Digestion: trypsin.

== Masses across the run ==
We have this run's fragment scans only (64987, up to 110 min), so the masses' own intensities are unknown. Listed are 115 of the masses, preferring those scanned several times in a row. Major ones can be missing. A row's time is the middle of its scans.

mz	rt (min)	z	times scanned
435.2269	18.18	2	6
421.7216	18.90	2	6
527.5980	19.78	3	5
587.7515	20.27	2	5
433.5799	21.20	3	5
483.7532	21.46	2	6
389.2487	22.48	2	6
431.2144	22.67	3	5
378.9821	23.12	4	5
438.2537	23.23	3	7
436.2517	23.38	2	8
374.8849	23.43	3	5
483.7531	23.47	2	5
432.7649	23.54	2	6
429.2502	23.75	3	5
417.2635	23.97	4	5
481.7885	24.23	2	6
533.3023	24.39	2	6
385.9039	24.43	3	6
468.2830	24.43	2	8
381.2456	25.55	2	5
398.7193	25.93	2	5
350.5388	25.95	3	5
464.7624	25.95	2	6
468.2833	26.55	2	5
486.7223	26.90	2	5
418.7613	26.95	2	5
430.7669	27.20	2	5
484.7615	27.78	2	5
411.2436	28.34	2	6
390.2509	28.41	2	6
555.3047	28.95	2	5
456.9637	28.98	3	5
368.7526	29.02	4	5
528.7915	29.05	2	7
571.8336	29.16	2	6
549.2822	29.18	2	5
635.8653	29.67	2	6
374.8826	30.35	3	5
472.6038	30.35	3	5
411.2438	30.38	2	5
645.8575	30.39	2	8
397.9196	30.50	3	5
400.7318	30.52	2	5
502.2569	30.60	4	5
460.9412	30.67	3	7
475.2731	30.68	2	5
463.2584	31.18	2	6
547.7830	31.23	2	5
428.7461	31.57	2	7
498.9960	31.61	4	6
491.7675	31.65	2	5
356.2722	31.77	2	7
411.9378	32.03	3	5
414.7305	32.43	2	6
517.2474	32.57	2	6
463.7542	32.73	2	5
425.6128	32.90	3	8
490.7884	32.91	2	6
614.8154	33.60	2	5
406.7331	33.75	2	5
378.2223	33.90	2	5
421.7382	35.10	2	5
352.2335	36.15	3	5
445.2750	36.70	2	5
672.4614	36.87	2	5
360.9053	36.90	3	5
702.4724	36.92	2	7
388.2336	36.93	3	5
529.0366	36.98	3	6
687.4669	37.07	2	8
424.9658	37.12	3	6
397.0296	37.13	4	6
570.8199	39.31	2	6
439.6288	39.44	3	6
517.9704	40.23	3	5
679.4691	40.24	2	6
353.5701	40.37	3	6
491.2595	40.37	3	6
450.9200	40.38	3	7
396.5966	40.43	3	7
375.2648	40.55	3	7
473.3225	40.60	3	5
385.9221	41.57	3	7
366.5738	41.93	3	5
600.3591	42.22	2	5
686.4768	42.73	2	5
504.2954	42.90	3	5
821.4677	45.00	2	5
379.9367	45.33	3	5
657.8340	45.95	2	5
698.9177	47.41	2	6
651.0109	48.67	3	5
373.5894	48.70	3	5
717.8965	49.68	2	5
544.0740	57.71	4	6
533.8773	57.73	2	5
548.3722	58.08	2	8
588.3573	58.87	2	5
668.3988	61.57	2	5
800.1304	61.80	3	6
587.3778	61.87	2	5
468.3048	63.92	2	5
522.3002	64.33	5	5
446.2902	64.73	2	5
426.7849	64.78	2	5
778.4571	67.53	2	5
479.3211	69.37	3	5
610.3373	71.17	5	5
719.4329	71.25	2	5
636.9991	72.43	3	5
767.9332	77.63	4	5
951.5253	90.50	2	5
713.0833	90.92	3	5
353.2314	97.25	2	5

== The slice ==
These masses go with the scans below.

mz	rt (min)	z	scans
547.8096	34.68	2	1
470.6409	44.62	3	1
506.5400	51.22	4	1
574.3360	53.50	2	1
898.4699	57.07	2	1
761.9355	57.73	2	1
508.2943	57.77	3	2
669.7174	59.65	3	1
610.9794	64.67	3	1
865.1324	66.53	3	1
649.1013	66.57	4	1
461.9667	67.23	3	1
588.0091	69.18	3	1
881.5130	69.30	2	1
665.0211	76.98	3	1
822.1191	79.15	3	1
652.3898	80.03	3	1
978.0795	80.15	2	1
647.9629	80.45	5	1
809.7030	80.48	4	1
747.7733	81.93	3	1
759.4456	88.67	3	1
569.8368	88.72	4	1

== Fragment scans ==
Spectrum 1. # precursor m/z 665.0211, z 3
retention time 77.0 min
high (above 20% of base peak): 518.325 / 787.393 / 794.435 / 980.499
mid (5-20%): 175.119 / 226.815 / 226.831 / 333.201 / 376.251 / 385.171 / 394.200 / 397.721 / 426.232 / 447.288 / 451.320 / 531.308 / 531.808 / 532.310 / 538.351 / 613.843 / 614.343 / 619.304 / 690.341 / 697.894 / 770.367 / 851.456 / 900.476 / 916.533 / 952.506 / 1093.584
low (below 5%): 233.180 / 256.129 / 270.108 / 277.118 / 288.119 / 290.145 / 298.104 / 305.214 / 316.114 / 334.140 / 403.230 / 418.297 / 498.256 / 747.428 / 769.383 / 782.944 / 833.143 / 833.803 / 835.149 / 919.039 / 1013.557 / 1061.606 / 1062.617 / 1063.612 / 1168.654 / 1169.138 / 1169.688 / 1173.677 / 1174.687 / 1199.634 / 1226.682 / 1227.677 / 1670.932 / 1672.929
Fragment assignments:
175.119 → y1
290.145 → y2
403.230 → y3
619.304 → y5
690.341 → y6
787.393 → y7
394.200 → y7^2+
900.476 → y8
1013.557 → y9
1199.634 → y11
376.251 → b1
447.288 → b2
518.325 → b3
794.435 → b5
851.456 → b6
980.499 → b7
1093.584 → b8
769.383 → y7-H2O
770.367 → y7-NH3
952.506 → a7
256.129 → int. PAS
270.108 → int. ASQ(+0.98)-H2O
277.118 → int. FE
288.119 → int. ASQ(+0.98)
298.104 → int. EGE-H2O
316.114 → int. EGE
334.140 → int. FEG
385.171 → int. PASQ(+0.98)
498.256 → int. PASQ(+0.98)I
305.214 → whole tag
Putative peptide: (+304.21)-AAAFEGELIPASQ(+0.98)IDR [0.98]

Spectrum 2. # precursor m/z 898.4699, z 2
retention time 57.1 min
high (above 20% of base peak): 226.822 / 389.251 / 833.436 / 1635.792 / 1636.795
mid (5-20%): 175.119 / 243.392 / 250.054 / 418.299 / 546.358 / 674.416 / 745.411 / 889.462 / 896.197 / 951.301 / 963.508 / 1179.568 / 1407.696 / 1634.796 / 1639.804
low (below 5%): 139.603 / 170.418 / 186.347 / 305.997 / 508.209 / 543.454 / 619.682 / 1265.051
Fragment assignments:
175.119 → y1
389.251 → y3
833.436 → y7
418.299 → b1
546.358 → b2
674.416 → b3
963.508 → b6
1407.696 → b10
889.462 → p-H2O^2+
Putative peptide: (+304.21)-LQQSSDSELDTLR [0.99]

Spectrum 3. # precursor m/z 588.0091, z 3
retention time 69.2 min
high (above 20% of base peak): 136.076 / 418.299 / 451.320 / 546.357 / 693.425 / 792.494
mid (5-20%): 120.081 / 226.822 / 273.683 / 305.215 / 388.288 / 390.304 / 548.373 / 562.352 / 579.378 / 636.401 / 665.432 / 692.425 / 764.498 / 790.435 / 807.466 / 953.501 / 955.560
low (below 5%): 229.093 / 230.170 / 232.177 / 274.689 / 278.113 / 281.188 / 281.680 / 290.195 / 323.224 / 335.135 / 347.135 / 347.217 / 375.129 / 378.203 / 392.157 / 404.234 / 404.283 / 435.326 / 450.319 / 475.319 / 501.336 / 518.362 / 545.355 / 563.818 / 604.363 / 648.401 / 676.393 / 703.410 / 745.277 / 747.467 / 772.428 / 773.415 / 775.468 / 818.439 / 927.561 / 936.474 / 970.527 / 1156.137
Fragment assignments:
451.320 → y1
579.378 → y2
290.195 → y2^2+
636.401 → y3
347.217 → y4^2+
807.466 → y5
404.234 → y5^2+
970.527 → y6
418.299 → b1
546.357 → b2
693.425 → b3
792.494 → b4
955.560 → b5
562.352 → y2-NH3
281.680 → y2-NH3^2+
790.435 → y5-NH3
953.501 → y6-NH3
676.393 → b3-NH3
775.468 → b4-NH3
390.304 → a1
518.362 → a2
665.432 → a3
764.498 → a4
927.561 → a5
229.093 → int. NGG
278.113 → int. YN
335.135 → int. YNG
392.157 → int. YNGG
120.081 → imm. F
136.076 → imm. Y
305.215 → whole tag
Putative peptide: (+304.21)-LQFVYNGGQK(+304.21) [0.99]

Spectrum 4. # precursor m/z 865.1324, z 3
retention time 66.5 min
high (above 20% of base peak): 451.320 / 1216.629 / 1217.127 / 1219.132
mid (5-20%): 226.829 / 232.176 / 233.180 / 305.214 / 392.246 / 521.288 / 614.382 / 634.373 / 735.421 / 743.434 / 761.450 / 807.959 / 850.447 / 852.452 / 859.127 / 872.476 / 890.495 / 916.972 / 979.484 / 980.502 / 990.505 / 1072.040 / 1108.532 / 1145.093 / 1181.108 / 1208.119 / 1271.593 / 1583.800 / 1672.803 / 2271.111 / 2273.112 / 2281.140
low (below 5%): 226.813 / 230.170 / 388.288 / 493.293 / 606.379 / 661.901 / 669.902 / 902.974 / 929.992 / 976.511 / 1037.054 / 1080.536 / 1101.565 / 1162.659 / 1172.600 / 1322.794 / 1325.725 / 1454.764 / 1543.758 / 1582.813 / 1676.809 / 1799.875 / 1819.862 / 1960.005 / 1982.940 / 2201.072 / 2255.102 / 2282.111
Fragment assignments:
451.320 → y1
614.382 → y2
761.450 → y3
890.495 → y4
1322.794 → y5
661.901 → y5^2+
743.434 → y6^2+
807.959 → y7^2+
872.476 → y8^2+
929.992 → y9^2+
1960.005 → y10
1037.054 → y11^2+
392.246 → b1
521.288 → b2
634.373 → b3
735.421 → b4
850.447 → b5
979.484 → b6
1108.532 → b7
1271.593 → b8
852.452 → b9^2+
916.972 → b10^2+
990.505 → b11^2+
1072.040 → b12^2+
493.293 → a2
606.379 → a3
1080.536 → a7
859.127 → p-H2O^3+
305.214 → whole tag
Putative peptide: (+304.21)-SEITDEEYK(+304.21)EFYK(+304.21) [0.99]

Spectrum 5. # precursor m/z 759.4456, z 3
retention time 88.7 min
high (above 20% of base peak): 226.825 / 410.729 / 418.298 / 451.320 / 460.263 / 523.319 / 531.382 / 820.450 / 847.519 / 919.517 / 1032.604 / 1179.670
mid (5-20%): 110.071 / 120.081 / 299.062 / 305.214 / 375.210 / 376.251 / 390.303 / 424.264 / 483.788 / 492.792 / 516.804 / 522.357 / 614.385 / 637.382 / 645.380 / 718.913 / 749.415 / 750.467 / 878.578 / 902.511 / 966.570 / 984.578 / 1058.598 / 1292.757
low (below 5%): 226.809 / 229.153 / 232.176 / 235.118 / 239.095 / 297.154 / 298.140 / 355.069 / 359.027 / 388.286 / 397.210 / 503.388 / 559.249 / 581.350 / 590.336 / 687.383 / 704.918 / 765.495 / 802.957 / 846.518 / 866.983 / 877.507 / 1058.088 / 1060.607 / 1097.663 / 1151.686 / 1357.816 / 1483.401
Fragment assignments:
451.320 → y1
522.357 → y2
637.382 → y3
750.467 → y4
847.519 → y5
424.264 → y5^2+
984.578 → y6
492.792 → y6^2+
1097.663 → y7
1357.816 → y9
877.507 → y13^2+
376.251 → b1
523.319 → b2
749.415 → b4
820.450 → b5
919.517 → b6
1032.604 → b7
1179.670 → b8
1292.757 → b9
966.570 → y6-H2O
483.788 → y6-H2O^2+
235.118 → int. HP
298.140 → int. PEA
397.210 → int. PEAV
110.071 → imm. H
120.081 → imm. F
305.214 → whole tag
Putative peptide: (+304.21)-AFPEAVLFIHPLDAK(+304.21) [0.99]

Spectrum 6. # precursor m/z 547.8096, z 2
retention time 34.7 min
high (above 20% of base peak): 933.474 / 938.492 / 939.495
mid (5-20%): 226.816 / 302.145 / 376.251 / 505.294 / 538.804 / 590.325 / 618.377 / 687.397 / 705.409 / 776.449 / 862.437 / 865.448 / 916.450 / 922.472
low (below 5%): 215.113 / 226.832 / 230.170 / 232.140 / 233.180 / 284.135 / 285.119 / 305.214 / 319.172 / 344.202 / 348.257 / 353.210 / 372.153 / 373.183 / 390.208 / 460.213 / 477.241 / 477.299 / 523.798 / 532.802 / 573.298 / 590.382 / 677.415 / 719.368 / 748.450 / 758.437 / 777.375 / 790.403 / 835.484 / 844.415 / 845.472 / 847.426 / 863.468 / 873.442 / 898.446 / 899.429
Fragment assignments:
232.140 → y2
319.172 → y3
390.208 → y4
477.241 → y5
590.325 → y6
719.368 → y7
376.251 → b1
505.294 → b2
618.377 → b3
705.409 → b4
776.449 → b5
215.113 → y2-NH3
302.145 → y3-NH3
373.183 → y4-NH3
460.213 → y5-NH3
573.298 → y6-NH3
687.397 → b4-H2O
758.437 → b5-H2O
845.472 → b6-H2O
348.257 → a1
477.299 → a2
590.382 → a3
677.415 → a4
748.450 → a5
538.804 → p-H2O^2+
305.214 → whole tag
Putative peptide: (+304.21)-AELSASGR [0.99]

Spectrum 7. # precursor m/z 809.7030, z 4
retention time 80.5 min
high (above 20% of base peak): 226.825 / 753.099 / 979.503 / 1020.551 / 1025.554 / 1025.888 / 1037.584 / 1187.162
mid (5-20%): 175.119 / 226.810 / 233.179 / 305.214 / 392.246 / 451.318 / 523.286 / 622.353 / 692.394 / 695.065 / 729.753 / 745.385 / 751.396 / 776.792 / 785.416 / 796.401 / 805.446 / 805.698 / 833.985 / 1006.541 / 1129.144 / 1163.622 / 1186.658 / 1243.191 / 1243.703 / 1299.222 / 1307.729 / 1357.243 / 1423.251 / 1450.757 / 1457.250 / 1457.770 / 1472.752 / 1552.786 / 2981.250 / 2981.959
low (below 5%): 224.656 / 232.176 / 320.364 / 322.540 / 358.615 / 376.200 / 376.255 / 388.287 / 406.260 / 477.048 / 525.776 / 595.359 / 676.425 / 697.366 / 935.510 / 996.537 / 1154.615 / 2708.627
Fragment assignments:
175.119 → y1
796.401 → y8
1006.541 → y10
785.416 → y14^2+
1129.144 → y18^2+
753.099 → y18^3+
1186.658 → y19^2+
1243.191 → y20^2+
1307.729 → y21^2+
1357.243 → y22^2+
392.246 → b1
523.286 → b2
622.353 → b3
751.396 → b4
979.503 → b6
1163.622 → b8
833.985 → b10^2+
695.065 → b13^3+
1552.786 → y14-NH3
805.446 → p-NH3^4+
305.214 → whole tag
805.698 → p-NH3^4+ isotope
1187.162 → y19^2+ isotope
1243.703 → y20^2+ isotope
Putative peptide: (+304.21)-SMVELDALAK(+304.21)PYRFPLAGVHGAER [0.99]

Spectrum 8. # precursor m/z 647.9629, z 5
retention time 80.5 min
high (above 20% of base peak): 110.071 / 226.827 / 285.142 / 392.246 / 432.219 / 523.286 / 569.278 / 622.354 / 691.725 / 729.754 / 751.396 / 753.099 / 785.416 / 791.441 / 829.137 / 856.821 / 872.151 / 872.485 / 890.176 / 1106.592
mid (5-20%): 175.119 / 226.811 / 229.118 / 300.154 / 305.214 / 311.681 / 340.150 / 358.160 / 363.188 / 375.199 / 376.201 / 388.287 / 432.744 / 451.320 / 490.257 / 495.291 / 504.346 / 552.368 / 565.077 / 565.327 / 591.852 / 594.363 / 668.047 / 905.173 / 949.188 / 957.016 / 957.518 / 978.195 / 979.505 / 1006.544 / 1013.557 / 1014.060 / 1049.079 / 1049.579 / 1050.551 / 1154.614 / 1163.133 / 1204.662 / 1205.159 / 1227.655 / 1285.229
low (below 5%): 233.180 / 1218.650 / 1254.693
The same neutral mass as scan 7, at another charge and at about the same time. Recurring here: that scan's b2, b3, b4, b6, y1, y10, y14^2+ and y18^3+.
Fragment assignments:
175.119 → y1
375.199 → y3
432.219 → y4
569.278 → y5
285.142 → y5^2+
363.188 → y7^2+
1006.544 → y10
785.416 → y14^2+
668.047 → y15^3+
691.725 → y16^3+
753.099 → y18^3+
791.441 → y19^3+
829.137 → y20^3+
872.151 → y21^3+
905.173 → y22^3+
392.246 → b1
523.286 → b2
622.354 → b3
751.396 → b4
979.505 → b6
1050.551 → b7
856.821 → b18^3+
495.291 → a2
594.363 → a3
229.118 → int. VE
300.154 → int. LDA
340.150 → int. ELD-H2O
358.160 → int. ELD
504.346 → int. AK(+304.21)
110.071 → imm. H
305.214 → whole tag
872.485 → y21^3+ isotope
Putative peptide: (+304.21)-SMVELDALAK(+304.21)PYRFPLAGVHGAER [0.99]

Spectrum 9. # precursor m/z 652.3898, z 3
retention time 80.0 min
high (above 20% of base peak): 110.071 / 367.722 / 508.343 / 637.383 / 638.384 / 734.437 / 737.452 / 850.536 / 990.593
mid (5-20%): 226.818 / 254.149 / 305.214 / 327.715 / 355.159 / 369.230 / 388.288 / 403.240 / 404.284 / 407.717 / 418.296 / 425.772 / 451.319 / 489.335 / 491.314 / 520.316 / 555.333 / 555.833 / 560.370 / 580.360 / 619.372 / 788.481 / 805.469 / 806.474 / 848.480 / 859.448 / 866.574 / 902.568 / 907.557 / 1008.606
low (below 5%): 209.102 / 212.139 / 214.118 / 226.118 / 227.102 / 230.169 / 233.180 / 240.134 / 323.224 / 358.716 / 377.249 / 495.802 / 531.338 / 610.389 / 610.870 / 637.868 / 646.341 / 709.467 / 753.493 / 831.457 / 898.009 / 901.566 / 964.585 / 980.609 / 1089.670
Fragment assignments:
451.319 → y1
508.343 → y2
637.383 → y3
734.437 → y4
367.722 → y4^2+
848.480 → y5
404.284 → b1
491.314 → b2
638.384 → b3
737.452 → b4
850.536 → b5
907.557 → b6
1008.606 → b7
619.372 → y3-H2O
358.716 → y4-H2O^2+
831.457 → y5-NH3
990.593 → b7-H2O
1089.670 → b8-H2O
610.389 → a3
980.609 → a7
214.118 → int. VN
227.102 → int. PE
305.214 → whole tag
Putative peptide: (+304.21)-VSFVIGTVNPEGK(+304.21) [0.90]
Looks chimeric with: (+304.21)-LAALDLHAYWMAHPQEK(+304.21) (4+), giving b2 489.335, b3 560.370, y2 580.360, b5 788.481, y4 805.469, b6 901.566

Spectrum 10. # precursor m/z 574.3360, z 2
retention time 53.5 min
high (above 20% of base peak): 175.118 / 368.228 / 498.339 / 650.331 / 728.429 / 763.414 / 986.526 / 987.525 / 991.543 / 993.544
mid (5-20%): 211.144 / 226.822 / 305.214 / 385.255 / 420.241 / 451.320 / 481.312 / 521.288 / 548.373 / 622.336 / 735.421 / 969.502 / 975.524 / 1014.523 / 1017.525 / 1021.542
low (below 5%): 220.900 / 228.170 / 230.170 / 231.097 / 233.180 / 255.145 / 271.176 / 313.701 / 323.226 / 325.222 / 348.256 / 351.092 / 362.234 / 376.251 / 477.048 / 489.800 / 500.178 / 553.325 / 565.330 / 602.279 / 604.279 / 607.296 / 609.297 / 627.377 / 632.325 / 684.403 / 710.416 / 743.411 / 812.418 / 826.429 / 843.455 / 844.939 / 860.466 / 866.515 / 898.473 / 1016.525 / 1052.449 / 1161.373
Fragment assignments:
175.118 → y1
385.255 → y3
498.339 → y4
627.377 → y5
728.429 → y6
420.241 → b1
521.288 → b2
650.331 → b3
763.414 → b4
860.466 → b5
271.176 → y2-NH3
368.228 → y3-NH3
481.312 → y4-NH3
710.416 → y6-H2O
632.325 → b3-H2O
622.336 → a3
735.421 → a4
565.330 → p-H2O^2+
211.144 → int. LP
231.097 → int. TE
305.214 → whole tag
Putative peptide: (+304.21)-DTELPIR [0.99]

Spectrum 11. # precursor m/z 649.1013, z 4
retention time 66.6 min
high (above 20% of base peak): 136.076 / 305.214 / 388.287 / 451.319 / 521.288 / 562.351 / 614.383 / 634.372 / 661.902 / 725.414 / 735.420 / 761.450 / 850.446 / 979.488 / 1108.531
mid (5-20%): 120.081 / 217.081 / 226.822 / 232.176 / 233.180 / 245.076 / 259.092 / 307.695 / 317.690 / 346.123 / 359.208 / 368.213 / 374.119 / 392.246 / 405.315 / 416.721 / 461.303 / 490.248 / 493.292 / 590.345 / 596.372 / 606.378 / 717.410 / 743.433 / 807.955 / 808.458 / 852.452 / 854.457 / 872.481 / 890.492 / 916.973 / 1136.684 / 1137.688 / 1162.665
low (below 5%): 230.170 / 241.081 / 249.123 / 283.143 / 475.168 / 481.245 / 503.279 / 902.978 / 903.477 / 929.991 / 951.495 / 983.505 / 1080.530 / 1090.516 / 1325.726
The same neutral mass as scan 4, in a different charge state and at about the same time. Shared peaks include scan 4's y2, y3, y4, y5^2+, y6^2+, y7^2+, y8^2+ and y9^2+.
Fragment assignments:
451.319 → y1
614.383 → y2
307.695 → y2^2+
761.450 → y3
890.492 → y4
661.902 → y5^2+
743.433 → y6^2+
807.955 → y7^2+
872.481 → y8^2+
929.991 → y9^2+
392.246 → b1
521.288 → b2
634.372 → b3
735.420 → b4
850.446 → b5
979.488 → b6
1108.531 → b7
852.452 → b9^2+
916.973 → b10^2+
596.372 → y2-H2O
503.279 → b2-H2O
717.410 → b4-H2O
1090.516 → b7-H2O
493.292 → a2
606.378 → a3
951.495 → a6
1080.530 → a7
217.081 → int. TD
241.081 → int. EE-H2O
245.076 → int. DE
259.092 → int. EE
346.123 → int. TDE
374.119 → int. DEE
475.168 → int. TDEE
562.351 → int. K(+304.21)E
725.414 → int. EYK(+304.21)
854.457 → int. EEYK(+304.21)
120.081 → imm. F
136.076 → imm. Y
305.214 → whole tag
808.458 → y7^2+ isotope
Putative peptide: (+304.21)-SEITDEEYK(+304.21)EFYK(+304.21) [0.99]

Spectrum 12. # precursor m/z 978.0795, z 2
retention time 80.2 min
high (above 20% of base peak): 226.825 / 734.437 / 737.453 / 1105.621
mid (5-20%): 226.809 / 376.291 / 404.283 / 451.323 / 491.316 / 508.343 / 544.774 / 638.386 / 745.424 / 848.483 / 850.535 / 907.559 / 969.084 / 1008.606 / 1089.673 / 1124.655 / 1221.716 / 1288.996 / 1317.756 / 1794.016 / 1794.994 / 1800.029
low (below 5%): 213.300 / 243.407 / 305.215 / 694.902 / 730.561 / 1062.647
Same neutral mass as scan 9, at another charge and at about the same time. Recurring here: scan 9's b4, b5, b6, b7, y1, y2, y4 and y5.
Fragment assignments:
451.323 → y1
508.343 → y2
734.437 → y4
848.483 → y5
1105.621 → y8
404.283 → b1
491.316 → b2
638.386 → b3
737.453 → b4
850.535 → b5
907.559 → b6
1008.606 → b7
1221.716 → b9
1089.673 → b8-H2O
376.291 → a1
969.084 → p-H2O^2+
305.215 → whole tag
Putative peptide: (+304.21)-VSFVIGTVNPEGK(+304.21) [0.99]

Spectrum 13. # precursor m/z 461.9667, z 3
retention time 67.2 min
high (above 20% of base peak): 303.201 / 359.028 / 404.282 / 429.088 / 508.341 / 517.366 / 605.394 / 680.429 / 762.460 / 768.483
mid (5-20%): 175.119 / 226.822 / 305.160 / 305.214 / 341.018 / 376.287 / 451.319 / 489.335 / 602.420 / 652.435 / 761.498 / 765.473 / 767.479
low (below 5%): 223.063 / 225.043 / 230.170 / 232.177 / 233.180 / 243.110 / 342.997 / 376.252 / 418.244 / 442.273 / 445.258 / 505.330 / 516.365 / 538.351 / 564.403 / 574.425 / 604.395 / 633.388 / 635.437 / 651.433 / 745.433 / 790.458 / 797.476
Fragment assignments:
451.319 → y1
508.341 → y2
605.394 → y3
303.201 → y3^2+
404.282 → b1
517.366 → b2
680.429 → b3
376.287 → a1
652.435 → a3
305.214 → whole tag
Putative peptide: (+304.21)-VIYVPGK(+304.21) [0.75]

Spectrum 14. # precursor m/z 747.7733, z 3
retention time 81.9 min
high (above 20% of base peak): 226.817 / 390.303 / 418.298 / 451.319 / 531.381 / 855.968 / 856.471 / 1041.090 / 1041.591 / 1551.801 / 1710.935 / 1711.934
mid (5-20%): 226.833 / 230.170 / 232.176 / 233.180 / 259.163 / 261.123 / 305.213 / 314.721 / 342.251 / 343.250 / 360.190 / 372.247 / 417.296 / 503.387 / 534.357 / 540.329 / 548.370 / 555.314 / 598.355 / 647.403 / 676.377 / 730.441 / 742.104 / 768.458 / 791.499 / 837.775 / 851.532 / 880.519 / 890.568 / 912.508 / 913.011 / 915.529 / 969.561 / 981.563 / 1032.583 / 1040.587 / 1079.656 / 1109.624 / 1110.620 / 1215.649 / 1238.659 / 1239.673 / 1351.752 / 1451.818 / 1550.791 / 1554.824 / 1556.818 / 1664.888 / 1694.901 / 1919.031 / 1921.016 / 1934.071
Fragment assignments:
880.519 → y5
981.563 → y6
1109.624 → y7
555.314 → y7^2+
1238.659 → y8
1351.752 → y9
676.377 → y9^2+
1710.935 → y12
855.968 → y12^2+
912.508 → y13^2+
418.298 → b1
531.381 → b2
791.499 → b4
890.568 → b5
390.303 → a1
503.387 → a2
742.104 → p-NH3^3+
360.190 → int. PYV
305.213 → whole tag
856.471 → y12^2+ isotope
1110.620 → y7 isotope
1239.673 → y8 isotope
1711.934 → y12 isotope
Putative peptide: (+304.21)-LIPYVIEQTSK(+304.21)GER [0.99]

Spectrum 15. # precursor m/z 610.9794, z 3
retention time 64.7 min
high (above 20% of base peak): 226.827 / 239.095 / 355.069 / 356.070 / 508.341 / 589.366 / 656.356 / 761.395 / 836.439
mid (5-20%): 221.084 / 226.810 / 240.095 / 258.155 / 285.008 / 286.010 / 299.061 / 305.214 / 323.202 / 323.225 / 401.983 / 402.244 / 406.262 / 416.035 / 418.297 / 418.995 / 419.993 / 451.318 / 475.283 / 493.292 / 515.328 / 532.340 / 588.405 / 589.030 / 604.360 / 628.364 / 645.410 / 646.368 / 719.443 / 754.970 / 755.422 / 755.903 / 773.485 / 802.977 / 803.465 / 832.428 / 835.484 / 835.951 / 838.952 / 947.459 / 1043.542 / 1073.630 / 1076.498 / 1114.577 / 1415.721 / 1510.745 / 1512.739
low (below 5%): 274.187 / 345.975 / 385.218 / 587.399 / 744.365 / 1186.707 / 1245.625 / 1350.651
Fragment assignments:
274.187 → y2
402.244 → y3
515.328 → y4
646.368 → y5
761.395 → y6
832.428 → y7
947.459 → y8
1076.498 → y9
406.262 → b1
493.292 → b2
656.356 → b3
755.422 → b4
385.218 → y3-NH3
744.365 → y6-NH3
475.283 → b2-H2O
628.364 → a3
305.214 → whole tag
Putative peptide: (+304.21)-TSYVEDAN(+0.98)MLQVR [0.99]

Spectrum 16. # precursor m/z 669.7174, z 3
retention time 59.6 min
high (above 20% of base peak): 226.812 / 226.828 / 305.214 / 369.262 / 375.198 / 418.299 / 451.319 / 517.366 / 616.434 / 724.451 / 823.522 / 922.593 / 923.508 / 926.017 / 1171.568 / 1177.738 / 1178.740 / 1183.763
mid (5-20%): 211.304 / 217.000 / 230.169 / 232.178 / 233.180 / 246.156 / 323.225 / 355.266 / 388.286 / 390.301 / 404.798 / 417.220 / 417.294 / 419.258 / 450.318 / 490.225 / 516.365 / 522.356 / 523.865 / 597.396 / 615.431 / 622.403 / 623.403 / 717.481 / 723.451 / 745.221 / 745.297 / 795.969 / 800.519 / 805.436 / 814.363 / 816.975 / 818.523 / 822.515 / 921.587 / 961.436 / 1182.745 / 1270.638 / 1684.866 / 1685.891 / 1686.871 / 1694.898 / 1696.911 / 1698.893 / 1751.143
Fragment assignments:
417.220 → y4
814.363 → y7
961.436 → y8
1171.568 → y10
1270.638 → y11
369.262 → b1^2+
523.865 → b4^2+
597.396 → b5^2+
795.969 → b8^2+
305.214 → whole tag
Putative peptide: (+304.21)-K(+304.21)VPIFHMEAGNR [0.90]
Looks chimeric with: (+304.21)-LVVTTAK(+304.21) (2+), giving y1 451.319, b2 517.366, y2 522.356, b3 616.434, y3 623.403, b4 717.481, y4 724.451, y5 823.522, y6 922.593

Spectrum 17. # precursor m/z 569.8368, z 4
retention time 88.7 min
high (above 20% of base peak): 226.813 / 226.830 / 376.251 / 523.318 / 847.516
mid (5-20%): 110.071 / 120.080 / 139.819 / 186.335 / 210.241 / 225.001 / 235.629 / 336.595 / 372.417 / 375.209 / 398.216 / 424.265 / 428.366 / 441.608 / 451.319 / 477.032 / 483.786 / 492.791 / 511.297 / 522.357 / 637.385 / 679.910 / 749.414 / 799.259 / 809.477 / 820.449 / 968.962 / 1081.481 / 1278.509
Same neutral mass as scan 5, in a different charge state and at about the same time. Shared peaks include that scan's b4, b5, y1, y2, y3, y5, y5^2+ and y6^2+.
Fragment assignments:
451.319 → y1
522.357 → y2
637.385 → y3
847.516 → y5
424.265 → y5^2+
492.791 → y6^2+
376.251 → b1
523.318 → b2
749.414 → b4
820.449 → b5
483.786 → y6-H2O^2+
398.216 → int. FIH
110.071 → imm. H
120.080 → imm. F
Putative peptide: (+304.21)-AFPEAVLFIHPLDAK(+304.21) [0.99]

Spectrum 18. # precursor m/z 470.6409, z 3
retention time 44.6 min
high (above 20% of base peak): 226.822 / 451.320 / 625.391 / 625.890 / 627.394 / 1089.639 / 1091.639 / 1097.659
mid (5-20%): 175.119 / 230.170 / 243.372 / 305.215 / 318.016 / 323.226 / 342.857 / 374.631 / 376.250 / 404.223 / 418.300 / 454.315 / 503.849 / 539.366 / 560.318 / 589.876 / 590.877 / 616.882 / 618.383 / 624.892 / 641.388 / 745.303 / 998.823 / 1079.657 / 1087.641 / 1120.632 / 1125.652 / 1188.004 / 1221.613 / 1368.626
Fragment assignments:
175.119 → y1
404.223 → y4
560.318 → y6
418.300 → b1
454.315 → b3^2+
503.849 → b4^2+
539.366 → b5^2+
305.215 → whole tag
Putative peptide: (+304.21)-IK(+304.21)GVATGR [0.90]

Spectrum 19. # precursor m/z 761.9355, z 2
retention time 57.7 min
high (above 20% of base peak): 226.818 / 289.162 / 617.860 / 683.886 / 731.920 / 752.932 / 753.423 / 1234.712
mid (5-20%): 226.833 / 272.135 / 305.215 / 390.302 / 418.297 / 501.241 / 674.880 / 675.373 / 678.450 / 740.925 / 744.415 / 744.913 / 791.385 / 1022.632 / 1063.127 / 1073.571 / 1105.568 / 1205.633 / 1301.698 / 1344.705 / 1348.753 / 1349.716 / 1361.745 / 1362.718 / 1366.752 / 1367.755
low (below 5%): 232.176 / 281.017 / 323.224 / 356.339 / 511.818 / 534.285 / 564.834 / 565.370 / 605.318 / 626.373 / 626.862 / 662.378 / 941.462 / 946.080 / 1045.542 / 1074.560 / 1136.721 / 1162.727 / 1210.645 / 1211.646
Fragment assignments:
289.162 → y2
501.241 → y4
1105.568 → y9
418.297 → b1
565.370 → b2
678.450 → b3
1022.632 → b6
511.818 → b6^2+
1234.712 → b8
617.860 → b8^2+
1348.753 → b9
674.880 → b9^2+
272.135 → y2-NH3
390.302 → a1
752.932 → p-H2O^2+
753.423 → p-NH3^2+
305.215 → whole tag
Putative peptide: (+304.21)-IFLSTRPDNR [0.95]

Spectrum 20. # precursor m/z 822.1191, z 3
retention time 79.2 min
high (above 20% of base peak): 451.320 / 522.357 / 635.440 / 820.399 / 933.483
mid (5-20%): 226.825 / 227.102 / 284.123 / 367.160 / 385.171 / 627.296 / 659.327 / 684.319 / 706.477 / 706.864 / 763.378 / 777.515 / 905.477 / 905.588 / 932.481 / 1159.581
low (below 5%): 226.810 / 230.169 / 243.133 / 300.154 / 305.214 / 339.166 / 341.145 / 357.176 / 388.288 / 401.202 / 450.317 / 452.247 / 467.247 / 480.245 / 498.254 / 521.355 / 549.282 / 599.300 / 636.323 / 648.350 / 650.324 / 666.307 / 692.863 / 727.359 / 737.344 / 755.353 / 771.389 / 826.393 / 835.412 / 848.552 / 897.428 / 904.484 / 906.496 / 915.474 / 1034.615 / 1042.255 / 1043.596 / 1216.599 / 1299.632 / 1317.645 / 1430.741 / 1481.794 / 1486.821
Fragment assignments:
451.320 → y1
522.357 → y2
635.440 → y3
706.477 → y4
777.515 → y5
848.552 → y6
1034.615 → y8
549.282 → b2
648.350 → b3
763.378 → b4
820.399 → b5
933.483 → b6
1159.581 → b8
1216.599 → b9
1317.645 → b10
1430.741 → b11
915.474 → b6-H2O
1299.632 → b10-H2O
227.102 → int. PE
243.133 → int. LE
284.123 → int. PEG
300.154 → int. LEG
385.171 → int. PEGT
401.202 → int. EGTL
498.254 → int. PEGTL
627.296 → int. PEGTLE
305.214 → whole tag
Putative peptide: (+304.21)-EDVDGLPEGTLEGAAALAK(+304.21) [0.99]

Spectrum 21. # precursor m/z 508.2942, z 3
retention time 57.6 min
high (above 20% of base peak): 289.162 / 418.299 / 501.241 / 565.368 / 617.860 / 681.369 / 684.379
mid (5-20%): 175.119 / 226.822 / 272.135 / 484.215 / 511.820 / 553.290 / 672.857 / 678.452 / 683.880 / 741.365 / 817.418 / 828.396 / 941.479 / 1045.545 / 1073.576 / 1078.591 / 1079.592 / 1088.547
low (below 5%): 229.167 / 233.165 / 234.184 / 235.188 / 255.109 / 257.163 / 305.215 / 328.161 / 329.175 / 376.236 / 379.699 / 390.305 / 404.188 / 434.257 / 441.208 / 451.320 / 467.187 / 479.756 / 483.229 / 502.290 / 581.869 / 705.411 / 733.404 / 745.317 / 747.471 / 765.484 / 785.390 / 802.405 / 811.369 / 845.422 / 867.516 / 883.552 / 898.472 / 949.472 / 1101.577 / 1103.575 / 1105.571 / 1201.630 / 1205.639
Same neutral mass as scan 19, in a different charge state and at about the same time. The peaks in common include scan 19's b1, b2, b3, b6^2+, b8^2+, y2, y4 and y9.
Fragment assignments:
175.119 → y1
289.162 → y2
404.188 → y3
501.241 → y4
329.175 → y5^2+
379.699 → y6^2+
845.422 → y7
479.756 → y8^2+
1105.571 → y9
553.290 → y9^2+
418.299 → b1
565.368 → b2
678.452 → b3
765.484 → b4
511.820 → b6^2+
617.860 → b8^2+
272.135 → y2-NH3
483.229 → y4-H2O
484.215 → y4-NH3
741.365 → y6-NH3
828.396 → y7-NH3
941.479 → y8-NH3
1088.547 → y9-NH3
747.471 → b4-H2O
390.305 → a1
502.290 → p-H2O^3+
305.215 → whole tag
Putative peptide: (+304.21)-IFLSTRPDNR [0.99]

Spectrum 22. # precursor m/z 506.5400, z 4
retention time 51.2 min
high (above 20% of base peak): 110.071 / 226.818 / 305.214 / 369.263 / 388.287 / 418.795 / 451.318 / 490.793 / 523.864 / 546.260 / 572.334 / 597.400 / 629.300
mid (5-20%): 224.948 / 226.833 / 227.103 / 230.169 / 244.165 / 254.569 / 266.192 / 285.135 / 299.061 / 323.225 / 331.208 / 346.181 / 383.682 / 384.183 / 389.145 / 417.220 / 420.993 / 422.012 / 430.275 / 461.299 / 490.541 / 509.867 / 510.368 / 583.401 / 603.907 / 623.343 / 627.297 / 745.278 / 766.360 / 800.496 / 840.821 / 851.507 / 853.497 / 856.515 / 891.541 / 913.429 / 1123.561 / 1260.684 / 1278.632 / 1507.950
Against scan 16, the neutral mass is about 16.00 Da heavier. The peaks in common include scan 16's b1^2+, b4^2+, b5^2+ and y4.
Fragment assignments:
346.181 → y3
417.220 → y4
546.260 → y5
369.263 → b1^2+
418.795 → b2^2+
523.864 → b4^2+
597.400 → b5^2+
629.300 → y6-CH4SO
766.360 → y7-CH4SO
913.429 → y8-CH4SO
1123.561 → y10-CH4SO
490.541 → p-CH4SO^4+
110.071 → imm. H
305.214 → whole tag
490.793 → p-CH4SO^4+ isotope
Putative peptide: (+304.21)-K(+304.21)VPIFHM(+15.99)EAGNR [0.99]

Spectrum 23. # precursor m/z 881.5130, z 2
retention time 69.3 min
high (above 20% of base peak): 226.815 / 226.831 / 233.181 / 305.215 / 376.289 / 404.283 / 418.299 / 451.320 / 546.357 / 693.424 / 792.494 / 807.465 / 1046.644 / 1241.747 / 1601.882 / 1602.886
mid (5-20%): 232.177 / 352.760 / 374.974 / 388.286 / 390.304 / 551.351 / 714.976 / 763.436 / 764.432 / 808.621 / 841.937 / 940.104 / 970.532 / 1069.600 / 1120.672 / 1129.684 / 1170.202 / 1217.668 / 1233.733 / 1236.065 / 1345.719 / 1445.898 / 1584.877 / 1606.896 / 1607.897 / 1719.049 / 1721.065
The same neutral mass as scan 3, in a different charge state and at about the same time. Recurring here: scan 3's b1, b2, b3, b4, y1, y5 and y6.
Fragment assignments:
451.320 → y1
807.465 → y5
970.532 → y6
418.299 → b1
546.357 → b2
693.424 → b3
792.494 → b4
1069.600 → b6
390.304 → a1
305.215 → whole tag
Putative peptide: (+304.21)-LQFVYNGGQK(+304.21) [0.99]

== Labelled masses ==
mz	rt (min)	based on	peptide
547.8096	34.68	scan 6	(+304.21)-AELSASGR
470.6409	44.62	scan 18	(+304.21)-IK(+304.21)GVATGR
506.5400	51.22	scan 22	(+304.21)-K(+304.21)VPIFHM(+15.99)EAGNR
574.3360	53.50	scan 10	(+304.21)-DTELPIR
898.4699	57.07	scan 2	(+304.21)-LQQSSDSELDTLR
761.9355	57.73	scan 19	(+304.21)-IFLSTRPDNR
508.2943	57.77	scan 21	(+304.21)-IFLSTRPDNR
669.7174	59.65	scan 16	(+304.21)-K(+304.21)VPIFHMEAGNR
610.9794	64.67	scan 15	(+304.21)-TSYVEDAN(+0.98)MLQVR
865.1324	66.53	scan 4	(+304.21)-SEITDEEYK(+304.21)EFYK(+304.21)
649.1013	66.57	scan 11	(+304.21)-SEITDEEYK(+304.21)EFYK(+304.21)
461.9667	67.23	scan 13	(+304.21)-VIYVPGK(+304.21) (uncertain)
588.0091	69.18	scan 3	(+304.21)-LQFVYNGGQK(+304.21)
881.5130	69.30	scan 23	(+304.21)-LQFVYNGGQK(+304.21)
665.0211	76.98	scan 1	(+304.21)-AAAFEGELIPASQ(+0.98)IDR
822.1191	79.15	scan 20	(+304.21)-EDVDGLPEGTLEGAAALAK(+304.21)
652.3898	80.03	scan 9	(+304.21)-VSFVIGTVNPEGK(+304.21)
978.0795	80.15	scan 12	(+304.21)-VSFVIGTVNPEGK(+304.21)
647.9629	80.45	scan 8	(+304.21)-SMVELDALAK(+304.21)PYRFPLAGVHGAER
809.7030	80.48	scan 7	(+304.21)-SMVELDALAK(+304.21)PYRFPLAGVHGAER
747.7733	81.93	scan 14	(+304.21)-LIPYVIEQTSK(+304.21)GER
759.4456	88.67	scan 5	(+304.21)-AFPEAVLFIHPLDAK(+304.21)
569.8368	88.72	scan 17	(+304.21)-AFPEAVLFIHPLDAK(+304.21)